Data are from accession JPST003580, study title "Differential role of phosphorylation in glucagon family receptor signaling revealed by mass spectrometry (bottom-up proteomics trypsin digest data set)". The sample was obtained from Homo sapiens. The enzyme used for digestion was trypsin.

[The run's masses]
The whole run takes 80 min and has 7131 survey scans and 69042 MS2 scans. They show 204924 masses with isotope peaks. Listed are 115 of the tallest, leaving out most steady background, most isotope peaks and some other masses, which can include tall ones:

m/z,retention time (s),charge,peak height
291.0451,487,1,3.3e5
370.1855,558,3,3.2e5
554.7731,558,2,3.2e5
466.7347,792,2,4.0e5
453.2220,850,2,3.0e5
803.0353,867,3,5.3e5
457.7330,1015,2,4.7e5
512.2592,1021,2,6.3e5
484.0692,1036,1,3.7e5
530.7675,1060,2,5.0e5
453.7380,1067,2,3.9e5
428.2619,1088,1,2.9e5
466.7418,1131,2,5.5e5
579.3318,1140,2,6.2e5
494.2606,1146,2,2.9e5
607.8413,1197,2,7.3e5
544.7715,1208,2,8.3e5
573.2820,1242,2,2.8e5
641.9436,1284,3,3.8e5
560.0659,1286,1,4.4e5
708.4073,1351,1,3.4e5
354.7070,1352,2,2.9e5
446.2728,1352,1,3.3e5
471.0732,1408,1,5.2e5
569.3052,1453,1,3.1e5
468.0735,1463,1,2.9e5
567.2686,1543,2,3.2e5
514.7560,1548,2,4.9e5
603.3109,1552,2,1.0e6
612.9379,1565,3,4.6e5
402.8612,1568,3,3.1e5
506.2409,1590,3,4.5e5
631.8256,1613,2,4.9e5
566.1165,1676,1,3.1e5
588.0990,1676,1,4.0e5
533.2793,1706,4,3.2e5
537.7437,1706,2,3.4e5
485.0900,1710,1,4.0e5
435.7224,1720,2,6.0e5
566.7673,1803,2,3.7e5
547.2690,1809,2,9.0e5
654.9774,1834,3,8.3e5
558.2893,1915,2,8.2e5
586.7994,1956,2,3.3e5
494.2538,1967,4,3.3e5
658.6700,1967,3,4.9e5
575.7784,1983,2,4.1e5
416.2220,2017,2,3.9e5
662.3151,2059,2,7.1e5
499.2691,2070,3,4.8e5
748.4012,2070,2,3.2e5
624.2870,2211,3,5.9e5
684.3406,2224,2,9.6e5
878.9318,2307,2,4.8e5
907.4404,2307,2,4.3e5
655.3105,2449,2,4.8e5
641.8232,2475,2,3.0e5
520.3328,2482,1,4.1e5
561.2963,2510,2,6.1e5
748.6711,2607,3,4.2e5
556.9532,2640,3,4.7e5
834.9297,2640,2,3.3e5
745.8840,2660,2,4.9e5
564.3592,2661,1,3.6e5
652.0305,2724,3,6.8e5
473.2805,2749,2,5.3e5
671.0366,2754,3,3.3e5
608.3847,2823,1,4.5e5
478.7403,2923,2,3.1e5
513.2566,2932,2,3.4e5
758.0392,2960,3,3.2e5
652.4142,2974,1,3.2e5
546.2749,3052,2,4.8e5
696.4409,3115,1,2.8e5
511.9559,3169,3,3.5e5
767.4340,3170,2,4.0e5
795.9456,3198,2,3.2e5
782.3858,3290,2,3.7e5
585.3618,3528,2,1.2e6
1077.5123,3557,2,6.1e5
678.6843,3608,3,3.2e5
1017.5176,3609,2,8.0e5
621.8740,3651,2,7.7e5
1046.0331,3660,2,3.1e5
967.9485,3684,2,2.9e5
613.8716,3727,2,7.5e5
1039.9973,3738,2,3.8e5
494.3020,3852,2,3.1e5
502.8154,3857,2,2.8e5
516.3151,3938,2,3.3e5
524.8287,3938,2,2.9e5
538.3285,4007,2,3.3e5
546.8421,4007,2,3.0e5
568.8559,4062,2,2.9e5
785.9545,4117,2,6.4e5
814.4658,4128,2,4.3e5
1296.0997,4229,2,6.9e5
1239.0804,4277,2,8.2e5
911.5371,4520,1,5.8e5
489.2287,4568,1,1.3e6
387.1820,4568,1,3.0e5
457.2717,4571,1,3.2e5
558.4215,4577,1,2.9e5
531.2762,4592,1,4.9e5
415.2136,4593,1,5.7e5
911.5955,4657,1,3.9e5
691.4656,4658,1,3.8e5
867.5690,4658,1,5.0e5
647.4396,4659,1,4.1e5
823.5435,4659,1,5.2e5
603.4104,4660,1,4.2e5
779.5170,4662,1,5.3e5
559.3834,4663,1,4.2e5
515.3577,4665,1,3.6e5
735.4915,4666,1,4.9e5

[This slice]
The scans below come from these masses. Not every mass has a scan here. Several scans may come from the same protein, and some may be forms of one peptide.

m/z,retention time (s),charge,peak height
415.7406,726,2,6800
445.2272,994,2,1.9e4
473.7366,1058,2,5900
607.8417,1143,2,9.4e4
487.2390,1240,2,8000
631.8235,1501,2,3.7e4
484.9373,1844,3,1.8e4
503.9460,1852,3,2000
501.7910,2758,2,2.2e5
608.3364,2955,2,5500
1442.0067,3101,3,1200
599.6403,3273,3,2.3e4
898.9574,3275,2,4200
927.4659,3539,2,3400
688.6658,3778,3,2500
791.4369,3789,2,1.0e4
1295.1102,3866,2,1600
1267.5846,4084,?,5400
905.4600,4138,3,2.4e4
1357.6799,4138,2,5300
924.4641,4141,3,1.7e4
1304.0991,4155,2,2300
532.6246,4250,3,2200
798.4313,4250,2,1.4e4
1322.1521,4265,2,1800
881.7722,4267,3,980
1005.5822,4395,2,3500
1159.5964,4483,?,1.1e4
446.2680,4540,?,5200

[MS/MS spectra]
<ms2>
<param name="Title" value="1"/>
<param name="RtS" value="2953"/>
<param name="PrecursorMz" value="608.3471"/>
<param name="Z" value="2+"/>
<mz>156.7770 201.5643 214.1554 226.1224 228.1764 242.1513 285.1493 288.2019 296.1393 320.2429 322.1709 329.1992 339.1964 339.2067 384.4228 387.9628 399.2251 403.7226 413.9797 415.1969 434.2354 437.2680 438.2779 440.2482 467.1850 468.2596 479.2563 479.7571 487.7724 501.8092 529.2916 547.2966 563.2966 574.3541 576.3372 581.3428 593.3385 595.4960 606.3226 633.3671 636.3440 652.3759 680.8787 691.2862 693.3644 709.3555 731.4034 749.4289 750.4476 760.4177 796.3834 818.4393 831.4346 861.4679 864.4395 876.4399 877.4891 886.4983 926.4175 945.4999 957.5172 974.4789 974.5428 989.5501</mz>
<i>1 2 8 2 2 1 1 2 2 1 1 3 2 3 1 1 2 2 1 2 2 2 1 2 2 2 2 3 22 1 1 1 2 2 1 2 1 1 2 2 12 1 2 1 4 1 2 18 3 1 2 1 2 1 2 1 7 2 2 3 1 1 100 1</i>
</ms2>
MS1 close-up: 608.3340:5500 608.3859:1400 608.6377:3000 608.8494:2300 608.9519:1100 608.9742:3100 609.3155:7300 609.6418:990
Ion assignments: 288.2019 (y2+) | 636.3440 (y5+) | 749.4289 (y6+) | 877.4891 (y7+) | 974.5428 (y8+) | 487.7724 (y8++) | 242.1513 (b2+) | 339.2067 (b3+) | 434.2354 (y3-NH3+) | 957.5172 (y8-NH3+) | 479.2563 (y8-NH3++) | 214.1554 (a2+)
Proposed sequence: [Carbamidomethyl]-AIPQLQGYLR
P(correct): 70%

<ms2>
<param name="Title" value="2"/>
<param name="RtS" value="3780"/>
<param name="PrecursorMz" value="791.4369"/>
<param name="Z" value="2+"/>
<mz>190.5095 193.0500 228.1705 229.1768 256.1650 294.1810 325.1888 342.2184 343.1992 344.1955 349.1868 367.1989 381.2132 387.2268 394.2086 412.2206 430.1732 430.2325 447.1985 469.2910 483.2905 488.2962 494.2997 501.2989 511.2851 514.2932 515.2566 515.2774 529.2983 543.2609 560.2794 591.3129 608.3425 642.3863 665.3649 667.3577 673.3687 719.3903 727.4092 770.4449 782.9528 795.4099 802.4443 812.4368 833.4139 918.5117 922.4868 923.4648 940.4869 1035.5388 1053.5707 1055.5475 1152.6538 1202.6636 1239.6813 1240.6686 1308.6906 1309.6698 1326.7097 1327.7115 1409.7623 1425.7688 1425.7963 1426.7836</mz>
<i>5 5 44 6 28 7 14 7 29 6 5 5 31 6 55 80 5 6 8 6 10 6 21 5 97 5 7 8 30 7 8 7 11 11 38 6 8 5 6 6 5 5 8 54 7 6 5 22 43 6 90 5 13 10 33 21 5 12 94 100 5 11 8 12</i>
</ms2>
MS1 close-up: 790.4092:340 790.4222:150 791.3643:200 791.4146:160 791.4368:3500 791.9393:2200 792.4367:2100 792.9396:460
Ion assignments: 294.1810 (y2+) | 381.2132 (y3+) | 494.2997 (y4+) | 608.3425 (y5+) | 665.3649 (y6+) | 812.4368 (y7+) | 940.4869 (y8+) | 1053.5707 (y9+) | 1152.6538 (y10+) | 1239.6813 (y11+) | 1326.7097 (y12+) | 1425.7688 (y13+) | 256.1650 (b2+) | 343.1992 (b3+) | 430.2325 (b4+) | 529.2983 (b5+) | 642.3863 (b6+) | 770.4449 (b7+) | 591.3129 (y5-NH3+) | 795.4099 (y7-NH3+) | 922.4868 (y8-H2O+) | 923.4648 (y8-NH3+) | 1308.6906 (y12-H2O+) | 1309.6698 (y12-NH3+) | 325.1888 (b3-H2O+) | 412.2206 (b4-H2O+) | 511.2851 (b5-H2O+) | 228.1705 (a2+) | 387.2268 (int SSVL) | 447.1985 (int QFGN) | 1327.7115 (y12+ M+1) | 1426.7836 (y13+ M+1)
Proposed sequence: [Carbamidomethyl]-VVSSVLQFGNISFK
P(correct): 85%

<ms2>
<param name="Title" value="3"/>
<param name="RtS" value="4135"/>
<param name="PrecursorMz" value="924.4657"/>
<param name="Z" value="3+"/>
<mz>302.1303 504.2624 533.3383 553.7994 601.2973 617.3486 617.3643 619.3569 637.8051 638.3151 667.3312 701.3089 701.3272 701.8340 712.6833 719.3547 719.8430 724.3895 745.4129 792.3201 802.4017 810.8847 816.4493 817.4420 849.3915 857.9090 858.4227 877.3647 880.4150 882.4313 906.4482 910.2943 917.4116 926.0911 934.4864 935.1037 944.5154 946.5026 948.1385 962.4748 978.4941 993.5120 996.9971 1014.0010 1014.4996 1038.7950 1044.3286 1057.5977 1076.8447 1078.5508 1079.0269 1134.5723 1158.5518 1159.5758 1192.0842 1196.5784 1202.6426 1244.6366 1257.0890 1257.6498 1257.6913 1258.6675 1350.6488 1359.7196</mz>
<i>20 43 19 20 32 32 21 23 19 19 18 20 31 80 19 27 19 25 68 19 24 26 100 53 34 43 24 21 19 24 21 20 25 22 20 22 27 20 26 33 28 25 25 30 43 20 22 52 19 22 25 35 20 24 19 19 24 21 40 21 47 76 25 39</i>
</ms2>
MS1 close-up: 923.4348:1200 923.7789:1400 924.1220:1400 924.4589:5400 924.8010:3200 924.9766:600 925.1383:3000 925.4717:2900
Ion assignments: 504.2624 (y4+) | 617.3486 (y5+) | 745.4129 (y6+) | 816.4493 (y7+) | 944.5154 (y8+) | 1057.5977 (y9+) | 1257.6498 (y11+) | 802.4017 (b7+) | 917.4116 (b8+) | 1158.5518 (b10+) | 701.3272 (b12++) | 857.9090 (b15++) | 978.4941 (b17++) | 1014.0010 (b18++) | 1134.5723 (b20++) | 1192.0842 (b21++) | 849.3915 (b15-NH3++) | 1014.4996 (b18++ M+1)
Proposed sequence: [Carbamidomethyl]-KLDGETTDLQDQIAELQAQIDELK
P(correct): 45%
Close rivals: KLDGE[Carbamidomethyl]TTDLQDQIAELQAQIDELK [10%]; KLD[Carbamidomethyl]GETTDLQDQIAELQAQIDELK [10%]
These differ only in where the modification sits.

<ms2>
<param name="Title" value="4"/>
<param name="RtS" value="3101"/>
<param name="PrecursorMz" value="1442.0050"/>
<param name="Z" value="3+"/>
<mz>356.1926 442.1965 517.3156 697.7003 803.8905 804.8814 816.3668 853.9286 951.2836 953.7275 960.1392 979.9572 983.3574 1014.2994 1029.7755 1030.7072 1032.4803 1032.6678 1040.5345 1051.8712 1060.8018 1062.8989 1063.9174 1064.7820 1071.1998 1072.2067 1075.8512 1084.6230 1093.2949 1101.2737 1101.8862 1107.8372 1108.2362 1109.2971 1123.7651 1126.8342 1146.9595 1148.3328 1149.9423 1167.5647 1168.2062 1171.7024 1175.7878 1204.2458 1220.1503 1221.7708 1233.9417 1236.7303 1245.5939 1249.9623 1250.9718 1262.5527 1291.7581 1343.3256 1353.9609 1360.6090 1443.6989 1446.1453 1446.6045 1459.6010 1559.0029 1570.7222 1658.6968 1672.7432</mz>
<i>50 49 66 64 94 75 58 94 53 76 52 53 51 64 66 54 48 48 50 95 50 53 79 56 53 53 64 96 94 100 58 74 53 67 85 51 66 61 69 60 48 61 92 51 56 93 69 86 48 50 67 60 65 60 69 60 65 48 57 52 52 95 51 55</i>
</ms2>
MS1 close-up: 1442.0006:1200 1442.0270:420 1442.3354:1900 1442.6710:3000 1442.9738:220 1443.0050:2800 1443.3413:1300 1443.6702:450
Ion assignments: -
Proposed sequence: no reliable match

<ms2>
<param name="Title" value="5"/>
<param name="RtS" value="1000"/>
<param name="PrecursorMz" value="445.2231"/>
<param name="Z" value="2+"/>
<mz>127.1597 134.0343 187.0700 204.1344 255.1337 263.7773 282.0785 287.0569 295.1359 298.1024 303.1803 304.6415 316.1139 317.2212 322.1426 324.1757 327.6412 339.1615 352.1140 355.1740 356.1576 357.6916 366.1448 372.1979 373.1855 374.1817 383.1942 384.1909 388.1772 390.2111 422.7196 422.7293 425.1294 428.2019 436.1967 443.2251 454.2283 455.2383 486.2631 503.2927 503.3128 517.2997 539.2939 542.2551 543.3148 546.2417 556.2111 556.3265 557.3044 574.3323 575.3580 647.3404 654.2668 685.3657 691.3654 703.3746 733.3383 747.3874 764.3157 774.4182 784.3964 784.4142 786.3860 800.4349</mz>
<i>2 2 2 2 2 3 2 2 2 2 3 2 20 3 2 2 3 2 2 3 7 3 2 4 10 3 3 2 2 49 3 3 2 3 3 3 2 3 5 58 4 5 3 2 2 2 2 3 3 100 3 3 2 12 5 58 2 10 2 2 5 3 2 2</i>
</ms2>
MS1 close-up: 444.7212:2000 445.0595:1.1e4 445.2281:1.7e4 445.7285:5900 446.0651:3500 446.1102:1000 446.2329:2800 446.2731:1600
Ion assignments: 303.1803 (y2+) | 390.2111 (y3+) | 503.2927 (y4+) | 574.3323 (y5+) | 703.3746 (y6+) | 774.4182 (y7+) | 187.0700 (b2+) | 316.1139 (b3+) | 372.1979 (y3-H2O+) | 373.1855 (y3-NH3+) | 486.2631 (y4-NH3+) | 556.3265 (y5-H2O+) | 557.3044 (y5-NH3+) | 685.3657 (y6-H2O+) | 298.1024 (b3-H2O+)
Proposed sequence: DAEALSQR
P(correct): 99%

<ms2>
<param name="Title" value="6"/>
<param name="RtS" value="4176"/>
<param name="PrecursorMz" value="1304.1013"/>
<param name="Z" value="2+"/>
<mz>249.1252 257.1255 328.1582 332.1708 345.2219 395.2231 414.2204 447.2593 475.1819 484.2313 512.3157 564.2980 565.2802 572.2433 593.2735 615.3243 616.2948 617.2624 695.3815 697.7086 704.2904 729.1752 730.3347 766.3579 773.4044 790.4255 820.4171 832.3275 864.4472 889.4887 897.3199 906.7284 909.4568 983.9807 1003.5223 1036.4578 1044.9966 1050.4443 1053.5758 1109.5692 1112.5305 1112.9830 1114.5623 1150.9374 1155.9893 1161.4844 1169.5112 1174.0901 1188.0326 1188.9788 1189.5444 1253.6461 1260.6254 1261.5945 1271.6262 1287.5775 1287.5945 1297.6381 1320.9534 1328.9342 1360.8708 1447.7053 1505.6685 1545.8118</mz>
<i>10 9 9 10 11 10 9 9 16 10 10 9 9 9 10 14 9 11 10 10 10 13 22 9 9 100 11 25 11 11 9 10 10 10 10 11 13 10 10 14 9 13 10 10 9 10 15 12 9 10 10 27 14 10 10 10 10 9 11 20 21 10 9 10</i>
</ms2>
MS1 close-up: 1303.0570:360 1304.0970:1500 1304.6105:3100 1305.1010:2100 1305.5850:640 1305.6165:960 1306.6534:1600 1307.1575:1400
Ion assignments: 345.2219 (y3+) | 790.4255 (y8+) | 889.4887 (y9+) | 1003.5223 (y10+) | 1260.6254 (y12+) | 1545.8118 (y14+) | 773.4044 (y14++) | 832.3275 (b6+) | 1161.4844 (b9+) | 1114.5623 (y11-H2O+)
Proposed sequence: EEC[Carbamidomethyl]NLWTEVWQENVPGSFGGIR
P(correct): 90%

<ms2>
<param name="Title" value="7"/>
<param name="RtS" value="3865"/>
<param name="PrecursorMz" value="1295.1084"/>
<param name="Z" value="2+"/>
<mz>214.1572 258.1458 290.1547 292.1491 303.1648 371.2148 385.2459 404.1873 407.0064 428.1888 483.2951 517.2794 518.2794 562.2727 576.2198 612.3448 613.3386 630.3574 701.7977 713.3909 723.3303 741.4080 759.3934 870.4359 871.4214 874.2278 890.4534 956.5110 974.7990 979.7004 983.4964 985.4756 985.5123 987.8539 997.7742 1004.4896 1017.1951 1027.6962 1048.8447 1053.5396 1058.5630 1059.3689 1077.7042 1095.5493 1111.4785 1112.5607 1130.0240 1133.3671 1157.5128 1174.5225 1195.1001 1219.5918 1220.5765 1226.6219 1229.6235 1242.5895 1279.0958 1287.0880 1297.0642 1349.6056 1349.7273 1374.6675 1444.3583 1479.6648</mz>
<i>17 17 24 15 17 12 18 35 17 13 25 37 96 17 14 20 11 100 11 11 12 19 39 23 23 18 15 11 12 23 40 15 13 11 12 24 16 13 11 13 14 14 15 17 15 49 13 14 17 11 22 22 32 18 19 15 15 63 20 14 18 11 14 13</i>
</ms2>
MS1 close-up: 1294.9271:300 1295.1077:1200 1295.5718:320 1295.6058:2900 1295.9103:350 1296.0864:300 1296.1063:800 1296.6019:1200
Ion assignments: 404.1873 (y3+) | 517.2794 (y4+) | 630.3574 (y5+) | 759.3934 (y6+) | 890.4534 (y7+) | 1004.4896 (y8+) | 1219.5918 (y10+) | 1174.5225 (y19++) | 483.2951 (b4+) | 612.3448 (b5+) | 870.4359 (b7+) | 983.4964 (b8+) | 1112.5607 (b9+) | 613.3386 (y5-NH3+) | 741.4080 (y6-H2O+) | 1095.5493 (b9-NH3+) | 214.1572 (a2+)
Proposed sequence: [Carbamidomethyl]-IAQLEEELEEEQSNMELLNDR
P(correct): 75%

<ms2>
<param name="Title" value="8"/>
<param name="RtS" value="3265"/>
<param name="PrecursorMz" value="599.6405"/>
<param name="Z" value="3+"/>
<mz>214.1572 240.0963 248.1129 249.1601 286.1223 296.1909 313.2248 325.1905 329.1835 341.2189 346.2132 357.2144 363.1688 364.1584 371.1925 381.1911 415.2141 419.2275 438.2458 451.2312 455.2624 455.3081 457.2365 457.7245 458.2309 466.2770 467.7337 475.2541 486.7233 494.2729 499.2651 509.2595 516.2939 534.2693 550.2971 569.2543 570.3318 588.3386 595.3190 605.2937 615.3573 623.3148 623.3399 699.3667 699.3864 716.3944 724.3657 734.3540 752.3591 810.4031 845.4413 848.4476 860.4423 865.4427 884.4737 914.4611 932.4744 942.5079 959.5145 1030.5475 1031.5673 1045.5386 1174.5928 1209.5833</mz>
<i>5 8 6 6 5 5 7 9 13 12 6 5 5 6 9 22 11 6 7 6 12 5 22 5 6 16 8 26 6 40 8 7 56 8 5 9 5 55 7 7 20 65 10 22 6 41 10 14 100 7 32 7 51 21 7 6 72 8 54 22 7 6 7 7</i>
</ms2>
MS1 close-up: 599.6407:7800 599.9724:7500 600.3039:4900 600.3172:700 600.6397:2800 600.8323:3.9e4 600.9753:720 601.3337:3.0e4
Ion assignments: 346.2132 (y3+) | 475.2541 (y4+) | 588.3386 (y5+) | 716.3944 (y6+) | 845.4413 (y7+) | 932.4744 (y8+) | 1045.5386 (y9+) | 1174.5928 (y10+) | 381.1911 (b4+) | 494.2729 (b5+) | 623.3148 (b6+) | 752.3591 (b7+) | 865.4427 (b8+) | 1209.5833 (b11+) | 605.2937 (b11++) | 329.1835 (y3-NH3+) | 457.2365 (y4-H2O+) | 458.2309 (y4-NH3+) | 570.3318 (y5-H2O+) | 699.3667 (y6-NH3+) | 914.4611 (y8-H2O+) | 734.3540 (b7-H2O+) | 467.7337 (b9-H2O++) | 466.2770 (a5+) | 595.3190 (a6+) | 724.3657 (a7+) | 357.2144 (int ATAL) | 371.1925 (int EQL)
Proposed sequence: HATALEELSEQLEQAK
P(correct): 99%

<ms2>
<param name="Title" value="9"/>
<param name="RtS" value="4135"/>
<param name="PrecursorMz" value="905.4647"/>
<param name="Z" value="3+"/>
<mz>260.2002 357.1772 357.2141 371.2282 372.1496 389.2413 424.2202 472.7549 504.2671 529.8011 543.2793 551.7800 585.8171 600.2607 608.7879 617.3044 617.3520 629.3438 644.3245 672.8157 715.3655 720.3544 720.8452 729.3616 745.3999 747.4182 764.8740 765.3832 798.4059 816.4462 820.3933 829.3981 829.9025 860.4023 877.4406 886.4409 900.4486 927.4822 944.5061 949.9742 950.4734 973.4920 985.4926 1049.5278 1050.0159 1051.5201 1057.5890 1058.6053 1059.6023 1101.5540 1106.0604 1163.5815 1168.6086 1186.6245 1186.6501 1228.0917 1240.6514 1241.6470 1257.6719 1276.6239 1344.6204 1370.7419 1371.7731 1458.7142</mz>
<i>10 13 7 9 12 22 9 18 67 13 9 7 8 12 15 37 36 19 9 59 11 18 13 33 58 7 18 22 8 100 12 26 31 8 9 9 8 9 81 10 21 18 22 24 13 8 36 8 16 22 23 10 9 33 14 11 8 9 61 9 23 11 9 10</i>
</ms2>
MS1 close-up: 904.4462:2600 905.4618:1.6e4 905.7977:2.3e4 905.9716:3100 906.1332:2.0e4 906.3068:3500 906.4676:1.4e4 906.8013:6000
Ion assignments: 260.2002 (y2+) | 389.2413 (y3+) | 504.2671 (y4+) | 617.3520 (y5+) | 745.3999 (y6+) | 816.4462 (y7+) | 944.5061 (y8+) | 472.7549 (y8++) | 1057.5890 (y9+) | 1186.6245 (y10+) | 1257.6719 (y11+) | 629.3438 (y11++) | 1370.7419 (y12+) | 357.2141 (b3+) | 543.2793 (b5+) | 644.3245 (b6+) | 860.4023 (b8+) | 973.4920 (b9+) | 1101.5540 (b10+) | 608.7879 (b11++) | 1344.6204 (b12+) | 672.8157 (b12++) | 729.3616 (b13++) | 764.8740 (b14++) | 829.3981 (b15++) | 949.9742 (b17++) | 985.4926 (b18++) | 1049.5278 (b19++) | 1106.0604 (b20++) | 1163.5815 (b21++) | 1228.0917 (b22++) | 371.2282 (y3-H2O+) | 927.4822 (y8-NH3+) | 1168.6086 (y10-H2O+) | 1240.6514 (y11-NH3+) | 798.4059 (y14-H2O++) | 720.3544 (b13-H2O++) | 720.8452 (b13-NH3++) | 820.3933 (b15-H2O++) | 877.4406 (b16-NH3++) | 357.1772 (int DLQ) | 372.1496 (int QDQ) | 829.9025 (b15++ M+1) | 950.4734 (b17++ M+1) | 1241.6470 (y11-NH3+ M+1)
Proposed sequence: KLDGETTDLQDQIAELQAQIDELK
P(correct): 99%

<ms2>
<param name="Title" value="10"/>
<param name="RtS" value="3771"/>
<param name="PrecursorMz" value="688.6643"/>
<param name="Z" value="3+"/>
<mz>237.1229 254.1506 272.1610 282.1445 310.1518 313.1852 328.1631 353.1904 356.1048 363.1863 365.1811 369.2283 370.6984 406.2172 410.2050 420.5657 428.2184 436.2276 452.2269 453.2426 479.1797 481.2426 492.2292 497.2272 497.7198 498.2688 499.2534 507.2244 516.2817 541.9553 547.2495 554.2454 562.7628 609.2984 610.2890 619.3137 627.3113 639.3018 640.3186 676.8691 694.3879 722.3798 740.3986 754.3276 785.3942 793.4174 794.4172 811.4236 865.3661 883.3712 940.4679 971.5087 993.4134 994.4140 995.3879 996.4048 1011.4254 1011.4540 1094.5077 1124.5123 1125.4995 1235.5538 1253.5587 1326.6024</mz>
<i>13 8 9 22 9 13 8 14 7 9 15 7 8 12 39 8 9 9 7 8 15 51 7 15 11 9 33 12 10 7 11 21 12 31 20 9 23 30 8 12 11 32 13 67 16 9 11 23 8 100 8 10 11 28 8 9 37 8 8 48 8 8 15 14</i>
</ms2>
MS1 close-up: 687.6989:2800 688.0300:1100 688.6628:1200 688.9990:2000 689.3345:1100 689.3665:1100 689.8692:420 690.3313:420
Ion assignments: 363.1863 (y3+) | 492.2292 (y4+) | 639.3018 (y5+) | 754.3276 (y6+) | 883.3712 (y7+) | 1011.4254 (y8+) | 1124.5123 (y9+) | 562.7628 (y9++) | 1253.5587 (y10+) | 428.2184 (b3+) | 499.2534 (b4+) | 627.3113 (b5+) | 740.3986 (b6+) | 811.4236 (b7+) | 940.4679 (b8+) | 865.3661 (y7-H2O+) | 993.4134 (y8-H2O+) | 994.4140 (y8-NH3+) | 554.2454 (y9-NH3++) | 1235.5538 (y10-H2O+) | 282.1445 (b2-H2O+) | 410.2050 (b3-H2O+) | 481.2426 (b4-H2O+) | 609.2984 (b5-H2O+) | 610.2890 (b5-NH3+) | 722.3798 (b6-H2O+) | 793.4174 (b7-H2O+) | 794.4172 (b7-NH3+) | 272.1610 (a2+) | 313.1852 (int LQA) | 328.1631 (int QAQ) | 479.1797 (int DFES)
Proposed sequence: E[Carbamidomethyl]LQAQIAELQEDFESEK
P(correct): 40%
Close rivals: [Carbamidomethyl]-ELQAQIAELQEDFESEK [10%]
These differ only in where the modification sits.

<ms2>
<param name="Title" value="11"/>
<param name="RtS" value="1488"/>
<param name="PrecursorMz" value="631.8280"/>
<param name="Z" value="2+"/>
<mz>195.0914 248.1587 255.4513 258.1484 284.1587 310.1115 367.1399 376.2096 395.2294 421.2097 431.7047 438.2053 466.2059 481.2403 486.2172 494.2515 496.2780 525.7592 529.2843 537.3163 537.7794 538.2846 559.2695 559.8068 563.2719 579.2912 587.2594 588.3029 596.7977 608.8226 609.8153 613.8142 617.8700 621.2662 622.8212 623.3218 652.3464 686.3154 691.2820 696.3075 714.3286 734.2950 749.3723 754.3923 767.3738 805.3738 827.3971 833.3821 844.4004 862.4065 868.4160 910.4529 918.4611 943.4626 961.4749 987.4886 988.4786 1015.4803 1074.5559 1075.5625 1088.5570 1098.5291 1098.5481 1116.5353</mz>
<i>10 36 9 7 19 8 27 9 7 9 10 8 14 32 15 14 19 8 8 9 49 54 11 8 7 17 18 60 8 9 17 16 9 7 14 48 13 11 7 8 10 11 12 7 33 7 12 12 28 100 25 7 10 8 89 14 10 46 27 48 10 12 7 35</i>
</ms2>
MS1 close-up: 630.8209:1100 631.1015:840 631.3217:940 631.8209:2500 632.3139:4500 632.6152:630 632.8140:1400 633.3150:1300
Ion assignments: 248.1587 (y2+) | 395.2294 (y3+) | 496.2780 (y4+) | 805.3738 (y6+) | 862.4065 (y7+) | 431.7047 (y7++) | 961.4749 (y8+) | 481.2403 (y8++) | 1074.5559 (y9+) | 537.7794 (y9++) | 588.3029 (y10++) | 652.3464 (b6+) | 767.3738 (b7+) | 868.4160 (b8+) | 1015.4803 (b9+) | 1116.5353 (b10+) | 844.4004 (y7-H2O+) | 943.4626 (y8-H2O+) | 579.2912 (y10-H2O++) | 284.1587 (b3-H2O+) | 749.3723 (b7-H2O+) | 1098.5291 (b10-H2O+) | 987.4886 (a9+) | 622.8212 (precursor-H2O++) | 466.2059 (int VGH[Carbamidomethyl]D) | 538.2846 (y9++ M+1)
Proposed sequence: STLVGH[Carbamidomethyl]DTFTK
P(correct): 85%

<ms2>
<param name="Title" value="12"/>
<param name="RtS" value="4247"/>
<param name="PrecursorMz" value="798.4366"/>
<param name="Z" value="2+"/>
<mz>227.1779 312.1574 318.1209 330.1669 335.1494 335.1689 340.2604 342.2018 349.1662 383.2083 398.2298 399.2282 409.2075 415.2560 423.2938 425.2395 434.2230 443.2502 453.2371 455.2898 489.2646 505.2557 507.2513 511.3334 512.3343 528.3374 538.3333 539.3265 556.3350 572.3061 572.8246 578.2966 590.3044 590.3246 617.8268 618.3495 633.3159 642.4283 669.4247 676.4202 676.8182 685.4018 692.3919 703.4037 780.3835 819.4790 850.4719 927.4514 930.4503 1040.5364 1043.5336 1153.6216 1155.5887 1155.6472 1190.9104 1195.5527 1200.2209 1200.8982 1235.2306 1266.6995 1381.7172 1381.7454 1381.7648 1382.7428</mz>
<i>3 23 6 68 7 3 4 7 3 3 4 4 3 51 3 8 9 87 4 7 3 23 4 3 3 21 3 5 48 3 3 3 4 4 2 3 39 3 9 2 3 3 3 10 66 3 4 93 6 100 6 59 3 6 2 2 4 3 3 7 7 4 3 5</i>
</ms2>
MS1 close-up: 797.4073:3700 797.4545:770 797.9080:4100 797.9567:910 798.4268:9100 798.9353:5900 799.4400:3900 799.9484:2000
Ion assignments: 335.1494 (y2+) | 434.2230 (y3+) | 505.2557 (y4+) | 633.3159 (y5+) | 780.3835 (y6+) | 927.4514 (y7+) | 1040.5364 (y8+) | 1153.6216 (y9+) | 1266.6995 (y10+) | 330.1669 (b3+) | 443.2502 (b4+) | 556.3350 (b5+) | 669.4247 (b6+) | 318.1209 (y2-NH3+) | 312.1574 (b3-H2O+) | 425.2395 (b4-H2O+) | 415.2560 (a4+) | 528.3374 (a5+) | 227.1779 (int II) | 340.2604 (int III) | 342.2018 (int DII) | 455.2898 (int DIII)
Proposed sequence: ITDIIIFFQAVC[Carbamidomethyl]R
P(correct): 99%

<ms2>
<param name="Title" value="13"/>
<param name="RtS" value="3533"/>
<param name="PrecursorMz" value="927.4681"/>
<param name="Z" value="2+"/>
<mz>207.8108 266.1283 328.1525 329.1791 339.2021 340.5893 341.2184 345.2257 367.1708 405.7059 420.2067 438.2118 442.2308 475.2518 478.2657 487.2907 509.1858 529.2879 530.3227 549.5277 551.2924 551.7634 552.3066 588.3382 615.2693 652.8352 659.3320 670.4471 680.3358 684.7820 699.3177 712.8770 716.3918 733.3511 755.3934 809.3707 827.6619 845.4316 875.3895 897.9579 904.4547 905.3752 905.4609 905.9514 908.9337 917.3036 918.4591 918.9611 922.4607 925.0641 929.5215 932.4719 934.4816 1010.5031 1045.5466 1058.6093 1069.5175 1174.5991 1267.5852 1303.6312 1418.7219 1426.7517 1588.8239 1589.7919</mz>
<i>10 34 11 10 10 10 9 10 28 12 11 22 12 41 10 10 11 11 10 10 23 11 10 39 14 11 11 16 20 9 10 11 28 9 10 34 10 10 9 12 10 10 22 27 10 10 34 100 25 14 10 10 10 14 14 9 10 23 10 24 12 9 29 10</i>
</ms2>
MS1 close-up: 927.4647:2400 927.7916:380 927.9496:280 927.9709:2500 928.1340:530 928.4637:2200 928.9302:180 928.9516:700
Relative to scan 8, the neutral mass is about 57.02 Da heavier. The peaks in common include that scan's y4+, y5+, y6+, y7+, y8+, y9+ and y10+. Moved by the same mass: scan 8's b4+ to 438.2118, b5+ to 551.2924, b6+ to 680.3358, b7+ to 809.3707, b8+ to 922.4607.
Ion assignments: 475.2518 (y4+) | 588.3382 (y5+) | 716.3918 (y6+) | 845.4316 (y7+) | 932.4719 (y8+) | 1045.5466 (y9+) | 1174.5991 (y10+) | 1303.6312 (y11+) | 1588.8239 (y14+) | 266.1283 (b2+) | 367.1708 (b3+) | 438.2118 (b4+) | 551.2924 (b5+) | 680.3358 (b6+) | 809.3707 (b7+) | 922.4607 (b8+) | 329.1791 (y3-NH3+) | 420.2067 (b4-H2O+) | 904.4547 (b8-H2O+) | 918.4591 (precursor-H2O++) | 918.9611 (precursor-NH3++) | 442.2308 (int LEQA)
Proposed sequence: [Carbamidomethyl]-HATALEELSEQLEQAK
P(correct): 55%
Close rivals: H[Carbamidomethyl]ATALEELSEQLEQAK [15%]
These differ only in where the modification sits.

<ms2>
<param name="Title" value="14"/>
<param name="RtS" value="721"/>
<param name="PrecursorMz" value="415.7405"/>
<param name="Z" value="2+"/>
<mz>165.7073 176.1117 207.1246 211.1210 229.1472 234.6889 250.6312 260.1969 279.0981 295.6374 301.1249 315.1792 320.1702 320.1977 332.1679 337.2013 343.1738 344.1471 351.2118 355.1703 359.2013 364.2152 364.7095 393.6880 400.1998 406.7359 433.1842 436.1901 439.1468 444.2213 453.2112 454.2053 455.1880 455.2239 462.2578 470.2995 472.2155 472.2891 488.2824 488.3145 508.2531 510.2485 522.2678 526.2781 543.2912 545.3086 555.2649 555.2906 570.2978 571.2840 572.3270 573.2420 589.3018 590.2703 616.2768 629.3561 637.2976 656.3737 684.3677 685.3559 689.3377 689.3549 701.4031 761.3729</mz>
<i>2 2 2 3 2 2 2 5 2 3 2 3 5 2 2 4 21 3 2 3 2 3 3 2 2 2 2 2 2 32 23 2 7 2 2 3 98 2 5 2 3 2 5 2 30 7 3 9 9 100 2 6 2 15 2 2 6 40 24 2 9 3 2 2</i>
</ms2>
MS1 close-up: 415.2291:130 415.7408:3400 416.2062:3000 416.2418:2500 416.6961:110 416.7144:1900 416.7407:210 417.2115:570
Ion assignments: 260.1969 (y2+) | 343.1738 (b3+) | 472.2155 (b4+) | 571.2840 (b5+) | 684.3677 (b6+) | 470.2995 (y4-H2O+) | 211.1210 (b2-NH3+) | 454.2053 (b4-H2O+) | 455.1880 (b4-NH3+) | 315.1792 (a3+) | 444.2213 (a4+) | 543.2912 (a5+) | 656.3737 (a6+) | 406.7359 (precursor-H2O++) | 344.1471 (int DEV)
Proposed sequence: ARDEVIK
P(correct): 85%

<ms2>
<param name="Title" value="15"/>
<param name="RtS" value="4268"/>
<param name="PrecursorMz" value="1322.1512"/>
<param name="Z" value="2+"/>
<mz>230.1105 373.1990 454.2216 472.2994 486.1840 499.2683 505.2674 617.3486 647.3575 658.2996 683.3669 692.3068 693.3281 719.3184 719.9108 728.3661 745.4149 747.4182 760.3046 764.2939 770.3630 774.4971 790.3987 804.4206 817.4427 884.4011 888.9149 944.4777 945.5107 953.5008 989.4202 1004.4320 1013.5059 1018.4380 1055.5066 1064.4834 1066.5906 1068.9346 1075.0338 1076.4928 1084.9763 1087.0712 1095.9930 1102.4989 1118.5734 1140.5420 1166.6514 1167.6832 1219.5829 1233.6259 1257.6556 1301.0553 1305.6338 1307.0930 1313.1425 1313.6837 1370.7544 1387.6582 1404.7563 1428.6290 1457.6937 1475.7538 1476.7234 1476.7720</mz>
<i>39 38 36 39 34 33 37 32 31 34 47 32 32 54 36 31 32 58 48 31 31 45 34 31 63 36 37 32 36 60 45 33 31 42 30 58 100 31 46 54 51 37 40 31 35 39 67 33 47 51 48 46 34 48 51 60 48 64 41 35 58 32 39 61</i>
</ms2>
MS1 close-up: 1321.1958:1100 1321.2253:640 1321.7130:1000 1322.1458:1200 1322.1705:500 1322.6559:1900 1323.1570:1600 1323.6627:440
Ion assignments: -
Proposed sequence: no reliable match

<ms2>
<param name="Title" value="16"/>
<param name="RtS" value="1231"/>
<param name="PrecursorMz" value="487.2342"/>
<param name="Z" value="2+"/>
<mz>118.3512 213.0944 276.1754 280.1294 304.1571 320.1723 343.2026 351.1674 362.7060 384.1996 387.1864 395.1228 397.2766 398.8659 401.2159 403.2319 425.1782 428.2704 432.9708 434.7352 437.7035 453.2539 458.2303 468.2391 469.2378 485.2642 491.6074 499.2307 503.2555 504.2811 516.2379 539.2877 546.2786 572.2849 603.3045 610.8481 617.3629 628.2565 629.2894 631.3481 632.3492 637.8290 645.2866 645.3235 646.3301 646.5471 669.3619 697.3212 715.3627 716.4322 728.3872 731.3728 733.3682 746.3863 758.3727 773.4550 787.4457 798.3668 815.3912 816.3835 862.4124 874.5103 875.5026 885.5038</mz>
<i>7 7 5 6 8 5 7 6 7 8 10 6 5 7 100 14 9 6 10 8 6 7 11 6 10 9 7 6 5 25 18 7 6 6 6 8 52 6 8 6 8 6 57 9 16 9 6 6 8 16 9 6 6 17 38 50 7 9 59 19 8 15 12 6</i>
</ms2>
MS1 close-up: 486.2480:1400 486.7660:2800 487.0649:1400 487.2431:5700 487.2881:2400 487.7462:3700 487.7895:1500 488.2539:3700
Ion assignments: -
Proposed sequence: unassigned

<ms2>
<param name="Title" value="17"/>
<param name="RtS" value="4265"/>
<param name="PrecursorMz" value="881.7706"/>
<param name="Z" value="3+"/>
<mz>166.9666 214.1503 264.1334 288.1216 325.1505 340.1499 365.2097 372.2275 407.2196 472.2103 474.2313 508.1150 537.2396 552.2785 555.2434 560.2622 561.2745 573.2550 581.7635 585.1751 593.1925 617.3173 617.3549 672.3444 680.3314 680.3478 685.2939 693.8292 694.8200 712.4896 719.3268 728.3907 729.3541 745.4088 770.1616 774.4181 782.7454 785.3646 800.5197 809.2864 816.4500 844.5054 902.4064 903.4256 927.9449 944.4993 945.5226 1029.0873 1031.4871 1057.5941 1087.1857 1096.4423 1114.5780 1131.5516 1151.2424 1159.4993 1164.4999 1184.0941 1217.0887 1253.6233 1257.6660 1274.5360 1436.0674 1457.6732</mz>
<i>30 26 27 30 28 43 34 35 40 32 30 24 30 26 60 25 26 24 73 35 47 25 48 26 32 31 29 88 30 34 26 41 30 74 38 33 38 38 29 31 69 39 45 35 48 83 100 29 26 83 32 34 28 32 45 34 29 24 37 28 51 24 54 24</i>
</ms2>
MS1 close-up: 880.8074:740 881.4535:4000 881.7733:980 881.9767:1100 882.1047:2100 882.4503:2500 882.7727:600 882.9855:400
Ion assignments: 617.3549 (y5+) | 745.4088 (y6+) | 816.4500 (y7+) | 944.4993 (y8+) | 1057.5941 (y9+) | 1257.6660 (y11+) | 472.2103 (b4+) | 573.2550 (b5+) | 902.4064 (b8+) | 1457.6732 (b13+) | 728.3907 (y6-NH3+) | 325.1505 (b3-H2O+) | 555.2434 (b5-H2O+) | 288.1216 (int GET)
Proposed sequence: [Carbamidomethyl]-LDGETTDLQDQIAELQAQIDELK
P(correct): 35%

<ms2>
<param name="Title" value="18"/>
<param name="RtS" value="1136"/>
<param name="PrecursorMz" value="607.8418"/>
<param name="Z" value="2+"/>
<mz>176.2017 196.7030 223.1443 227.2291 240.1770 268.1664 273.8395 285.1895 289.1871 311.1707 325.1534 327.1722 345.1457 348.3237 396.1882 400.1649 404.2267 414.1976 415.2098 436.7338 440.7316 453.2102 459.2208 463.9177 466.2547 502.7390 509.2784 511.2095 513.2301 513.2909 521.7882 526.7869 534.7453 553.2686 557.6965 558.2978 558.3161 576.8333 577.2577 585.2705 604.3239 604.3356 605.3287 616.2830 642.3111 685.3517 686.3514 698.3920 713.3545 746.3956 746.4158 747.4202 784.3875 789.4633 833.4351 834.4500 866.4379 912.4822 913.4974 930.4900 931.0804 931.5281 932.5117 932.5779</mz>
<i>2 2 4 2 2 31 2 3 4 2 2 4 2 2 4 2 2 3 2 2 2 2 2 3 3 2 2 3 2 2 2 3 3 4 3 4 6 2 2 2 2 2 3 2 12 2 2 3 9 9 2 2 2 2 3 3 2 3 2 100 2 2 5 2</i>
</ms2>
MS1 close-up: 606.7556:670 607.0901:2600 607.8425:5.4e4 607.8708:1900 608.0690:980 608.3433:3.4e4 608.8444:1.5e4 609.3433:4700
Ion assignments: 289.1871 (y3+) | 604.3356 (y6+) | 746.3956 (y8+) | 833.4351 (y9+) | 930.4900 (y10+) | 285.1895 (b2+) | 698.3920 (b7+) | 912.4822 (y10-H2O+) | 268.1664 (b2-NH3+) | 414.1976 (int PSAAS)
Proposed sequence: [Carbamidomethyl]-VKPSAASIDAAK
P(correct): 75%
Close rivals: VK[Carbamidomethyl]PSAASIDAAK [15%]
These differ only in where the modification sits.

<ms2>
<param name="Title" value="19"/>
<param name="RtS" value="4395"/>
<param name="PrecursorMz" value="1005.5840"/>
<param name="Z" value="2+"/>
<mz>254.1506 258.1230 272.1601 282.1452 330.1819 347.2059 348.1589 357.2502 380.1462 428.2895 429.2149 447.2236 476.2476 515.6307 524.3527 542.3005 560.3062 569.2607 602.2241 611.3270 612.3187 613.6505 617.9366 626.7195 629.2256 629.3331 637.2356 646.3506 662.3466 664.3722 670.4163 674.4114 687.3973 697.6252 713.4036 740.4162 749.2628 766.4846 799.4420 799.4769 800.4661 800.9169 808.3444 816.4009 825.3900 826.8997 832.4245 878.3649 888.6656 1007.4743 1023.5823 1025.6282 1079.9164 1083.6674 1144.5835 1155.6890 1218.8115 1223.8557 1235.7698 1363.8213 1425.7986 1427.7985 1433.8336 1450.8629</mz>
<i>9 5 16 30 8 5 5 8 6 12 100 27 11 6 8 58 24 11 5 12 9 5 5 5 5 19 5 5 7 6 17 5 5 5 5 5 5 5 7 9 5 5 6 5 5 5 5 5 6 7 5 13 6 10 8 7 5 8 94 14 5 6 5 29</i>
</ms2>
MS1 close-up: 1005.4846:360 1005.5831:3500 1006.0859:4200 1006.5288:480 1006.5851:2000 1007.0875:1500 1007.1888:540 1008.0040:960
Ion assignments: 357.2502 (y3+) | 428.2895 (y4+) | 670.4163 (y6+) | 799.4420 (y7+) | 1025.6282 (y9+) | 1235.7698 (y11+) | 1363.8213 (y12+) | 1450.8629 (y13+) | 447.2236 (b3+) | 560.3062 (b4+) | 1433.8336 (y13-NH3+) | 282.1452 (b2-H2O+) | 429.2149 (b3-H2O+) | 542.3005 (b4-H2O+) | 629.3331 (b5-H2O+) | 272.1601 (a2+)
Proposed sequence: E[Carbamidomethyl]IFLSQPILLELEAPLK
P(correct): 30%
Close rivals: [Carbamidomethyl]-EIFLSQPILLELEAPLK [25%]
These differ only in where the modification sits.

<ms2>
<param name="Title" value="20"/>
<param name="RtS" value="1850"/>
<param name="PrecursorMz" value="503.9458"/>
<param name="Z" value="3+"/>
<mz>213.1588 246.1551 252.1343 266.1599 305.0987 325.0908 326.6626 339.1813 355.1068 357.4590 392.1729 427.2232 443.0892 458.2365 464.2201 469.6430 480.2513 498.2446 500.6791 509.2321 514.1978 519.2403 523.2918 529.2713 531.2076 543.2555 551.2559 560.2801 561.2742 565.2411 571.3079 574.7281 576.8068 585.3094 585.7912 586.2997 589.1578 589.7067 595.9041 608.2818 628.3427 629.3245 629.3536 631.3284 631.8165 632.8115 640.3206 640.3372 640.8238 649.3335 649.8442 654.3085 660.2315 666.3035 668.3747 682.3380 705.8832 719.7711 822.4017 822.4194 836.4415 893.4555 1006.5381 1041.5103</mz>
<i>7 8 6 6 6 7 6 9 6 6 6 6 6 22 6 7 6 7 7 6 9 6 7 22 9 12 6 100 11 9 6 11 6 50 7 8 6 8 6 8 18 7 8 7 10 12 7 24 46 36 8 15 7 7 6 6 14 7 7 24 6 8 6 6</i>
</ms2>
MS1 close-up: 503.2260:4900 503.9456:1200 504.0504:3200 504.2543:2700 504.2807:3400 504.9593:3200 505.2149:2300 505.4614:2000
Ion assignments: 458.2365 (y4+) | 529.2713 (y5+) | 628.3427 (y6+) | 822.4194 (y7+) | 893.4555 (y8+) | 1006.5381 (y9+) | 585.3094 (y10++) | 649.3335 (y11++) | 705.8832 (y12++) | 213.1588 (b2+) | 266.1599 (y2-H2O+) | 640.8238 (y11-NH3++)
Proposed sequence: VIQYLAH[Carbamidomethyl]VASSHK
P(correct): 75%

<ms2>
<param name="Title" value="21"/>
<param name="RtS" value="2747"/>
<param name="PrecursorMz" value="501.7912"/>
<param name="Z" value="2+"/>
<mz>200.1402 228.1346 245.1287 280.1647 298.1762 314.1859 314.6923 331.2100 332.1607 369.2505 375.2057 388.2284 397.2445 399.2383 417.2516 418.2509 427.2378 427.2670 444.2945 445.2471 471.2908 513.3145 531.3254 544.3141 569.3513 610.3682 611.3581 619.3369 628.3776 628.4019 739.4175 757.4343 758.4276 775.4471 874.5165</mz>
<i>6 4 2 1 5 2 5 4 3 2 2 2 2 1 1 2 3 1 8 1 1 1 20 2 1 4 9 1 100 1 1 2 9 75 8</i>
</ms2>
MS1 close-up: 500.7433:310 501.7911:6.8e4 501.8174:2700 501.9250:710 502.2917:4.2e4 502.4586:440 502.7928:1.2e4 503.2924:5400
Ion assignments: 314.1859 (b2+) | 427.2670 (b3+) | 245.1287 (y2-NH3+) | 332.1607 (y3-NH3+) | 445.2471 (y4-NH3+)
Proposed sequence: [Carbamidomethyl]-QKLNLSSR
P(correct): 30%
Close rivals: QK[Carbamidomethyl]LNLSSR [5%]
These differ only in where the modification sits.

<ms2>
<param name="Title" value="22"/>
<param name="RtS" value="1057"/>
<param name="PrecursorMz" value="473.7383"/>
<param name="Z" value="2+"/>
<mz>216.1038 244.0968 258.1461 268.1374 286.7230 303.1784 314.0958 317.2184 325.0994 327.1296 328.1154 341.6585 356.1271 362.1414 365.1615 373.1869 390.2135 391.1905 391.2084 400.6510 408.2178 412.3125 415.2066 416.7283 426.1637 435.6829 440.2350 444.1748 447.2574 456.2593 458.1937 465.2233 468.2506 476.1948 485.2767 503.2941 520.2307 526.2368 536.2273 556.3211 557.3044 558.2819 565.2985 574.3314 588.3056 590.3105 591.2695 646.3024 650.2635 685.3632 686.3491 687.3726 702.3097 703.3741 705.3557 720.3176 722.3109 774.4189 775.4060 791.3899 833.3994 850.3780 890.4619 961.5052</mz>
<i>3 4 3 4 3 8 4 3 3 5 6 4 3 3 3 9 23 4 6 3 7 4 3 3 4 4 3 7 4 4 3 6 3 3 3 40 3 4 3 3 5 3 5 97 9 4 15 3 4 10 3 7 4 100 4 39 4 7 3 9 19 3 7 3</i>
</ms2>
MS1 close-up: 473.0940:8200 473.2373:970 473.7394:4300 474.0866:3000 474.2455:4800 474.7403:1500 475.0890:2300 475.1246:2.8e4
Compared with scan 5, the neutral mass is about 57.03 Da heavier. Shared peaks include that scan's y2+, y3+, y4+, y5+, y6+ and y7+. Shifted by that mass: scan 5's b2+ to 244.0968.
Ion assignments: 303.1784 (y2+) | 390.2135 (y3+) | 503.2941 (y4+) | 574.3314 (y5+) | 703.3741 (y6+) | 774.4189 (y7+) | 244.0968 (b2+) | 444.1748 (b4+) | 373.1869 (y3-NH3+) | 485.2767 (y4-H2O+) | 556.3211 (y5-H2O+) | 557.3044 (y5-NH3+) | 685.3632 (y6-H2O+) | 686.3491 (y6-NH3+) | 426.1637 (b4-H2O+) | 465.2233 (precursor-NH3++)
Proposed sequence: [Carbamidomethyl]-DAEALSQR
P(correct): 80%
Close rivals: D[Carbamidomethyl]AEALSQR [5%]
These differ only in where the modification sits.

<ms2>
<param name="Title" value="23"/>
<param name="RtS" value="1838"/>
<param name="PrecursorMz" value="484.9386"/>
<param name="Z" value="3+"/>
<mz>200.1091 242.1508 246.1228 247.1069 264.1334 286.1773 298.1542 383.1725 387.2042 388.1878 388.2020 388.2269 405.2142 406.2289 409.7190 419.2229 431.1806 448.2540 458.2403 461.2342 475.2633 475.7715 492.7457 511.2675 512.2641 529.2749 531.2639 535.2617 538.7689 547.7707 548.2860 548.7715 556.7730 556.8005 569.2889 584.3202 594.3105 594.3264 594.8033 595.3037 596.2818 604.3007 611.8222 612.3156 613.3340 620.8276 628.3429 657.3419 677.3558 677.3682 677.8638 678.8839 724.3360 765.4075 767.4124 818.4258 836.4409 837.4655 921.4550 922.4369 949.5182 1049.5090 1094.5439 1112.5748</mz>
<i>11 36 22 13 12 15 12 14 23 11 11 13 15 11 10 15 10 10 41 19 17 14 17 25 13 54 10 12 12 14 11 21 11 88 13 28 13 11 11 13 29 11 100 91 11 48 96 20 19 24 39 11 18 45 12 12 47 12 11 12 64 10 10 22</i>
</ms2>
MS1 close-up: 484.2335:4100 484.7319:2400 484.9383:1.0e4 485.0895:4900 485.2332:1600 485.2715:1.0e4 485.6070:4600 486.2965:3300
Ion assignments: 458.2403 (y4+) | 529.2749 (y5+) | 628.3429 (y6+) | 765.4075 (y7+) | 836.4409 (y8+) | 949.5182 (y9+) | 475.2633 (y9++) | 1112.5748 (y10+) | 556.8005 (y10++) | 620.8276 (y11++) | 677.3682 (y12++) | 511.2675 (y5-H2O+) | 818.4258 (y8-H2O+) | 409.7190 (y8-H2O++) | 548.2860 (y10-NH3++) | 611.8222 (y11-H2O++) | 612.3156 (y11-NH3++) | 242.1508 (int IQ) | 405.2142 (int IQY) | 677.8638 (y12++ M+1)
Proposed sequence: VIQYLAHVASSHK
P(correct): 99%

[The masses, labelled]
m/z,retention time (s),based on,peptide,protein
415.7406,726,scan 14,ARDEVIK,MYH10
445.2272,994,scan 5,DAEALSQR,MYH10
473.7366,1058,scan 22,[Carbamidomethyl]-DAEALSQR (site uncertain),MYH10
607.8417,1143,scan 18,[Carbamidomethyl]-VKPSAASIDAAK (site uncertain),"Streptavidin (P22629) of Streptomyces avidinii, a contaminant"
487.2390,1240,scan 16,not assigned,-
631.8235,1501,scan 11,STLVGH[Carbamidomethyl]DTFTK,"Streptavidin (P22629) of Streptomyces avidinii, a contaminant"
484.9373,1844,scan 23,VIQYLAHVASSHK,MYH10
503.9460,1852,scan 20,VIQYLAH[Carbamidomethyl]VASSHK (uncertain),"MYH10, if the peptide is right"
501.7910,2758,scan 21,[Carbamidomethyl]-QKLNLSSR (only a guess),"MYH10, if the peptide is right"
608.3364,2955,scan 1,[Carbamidomethyl]-AIPQLQGYLR (uncertain),"RPL6, if the peptide is right"
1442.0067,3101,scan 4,not assigned,-
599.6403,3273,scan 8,HATALEELSEQLEQAK,MYH10
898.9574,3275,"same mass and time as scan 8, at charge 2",HATALEELSEQLEQAK,MYH10
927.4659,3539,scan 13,[Carbamidomethyl]-HATALEELSEQLEQAK (uncertain),"MYH10, if the peptide is right"
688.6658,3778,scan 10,E[Carbamidomethyl]LQAQIAELQEDFESEK (only a guess),"MYH10, if the peptide is right"
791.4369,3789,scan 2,[Carbamidomethyl]-VVSSVLQFGNISFK,MYH10
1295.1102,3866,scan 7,[Carbamidomethyl]-IAQLEEELEEEQSNMELLNDR (uncertain),"MYH10, if the peptide is right"
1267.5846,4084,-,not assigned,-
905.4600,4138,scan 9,KLDGETTDLQDQIAELQAQIDELK,MYH10
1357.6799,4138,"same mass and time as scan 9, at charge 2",KLDGETTDLQDQIAELQAQIDELK,MYH10
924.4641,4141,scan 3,[Carbamidomethyl]-KLDGETTDLQDQIAELQAQIDELK (only a guess),"MYH10, if the peptide is right"
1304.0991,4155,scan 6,EEC[Carbamidomethyl]NLWTEVWQENVPGSFGGIR,ECPAS
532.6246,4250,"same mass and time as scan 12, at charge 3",ITDIIIFFQAVC[Carbamidomethyl]R,MYH10
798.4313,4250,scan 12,ITDIIIFFQAVC[Carbamidomethyl]R,MYH10
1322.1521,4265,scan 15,not assigned,-
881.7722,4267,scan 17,[Carbamidomethyl]-LDGETTDLQDQIAELQAQIDELK (only a guess),"MYH10, if the peptide is right"
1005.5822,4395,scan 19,E[Carbamidomethyl]IFLSQPILLELEAPLK (only a guess),"PPP1CB (or a close relative), if the peptide is right"
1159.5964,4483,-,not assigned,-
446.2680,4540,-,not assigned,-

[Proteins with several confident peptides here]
- Scans 2, 5, 8, 9, 12, 14, 22 and 23: 7 peptides of Myosin-10 (MYH10, P35580). These scans cover residues 191-203, 349-362, 786-798, 1059-1082, 1201-1216, 1400-1407 and 1639-1645 of its 1976 residues. Scans 3, 7, 10, 13, 17, 20 and 21 may belong here too.
- Scans 11 and 18: 2 peptides of Streptavidin (P22629, Streptomyces avidinii), a common contaminant. These scans cover residues 146-168 of its 183 residues.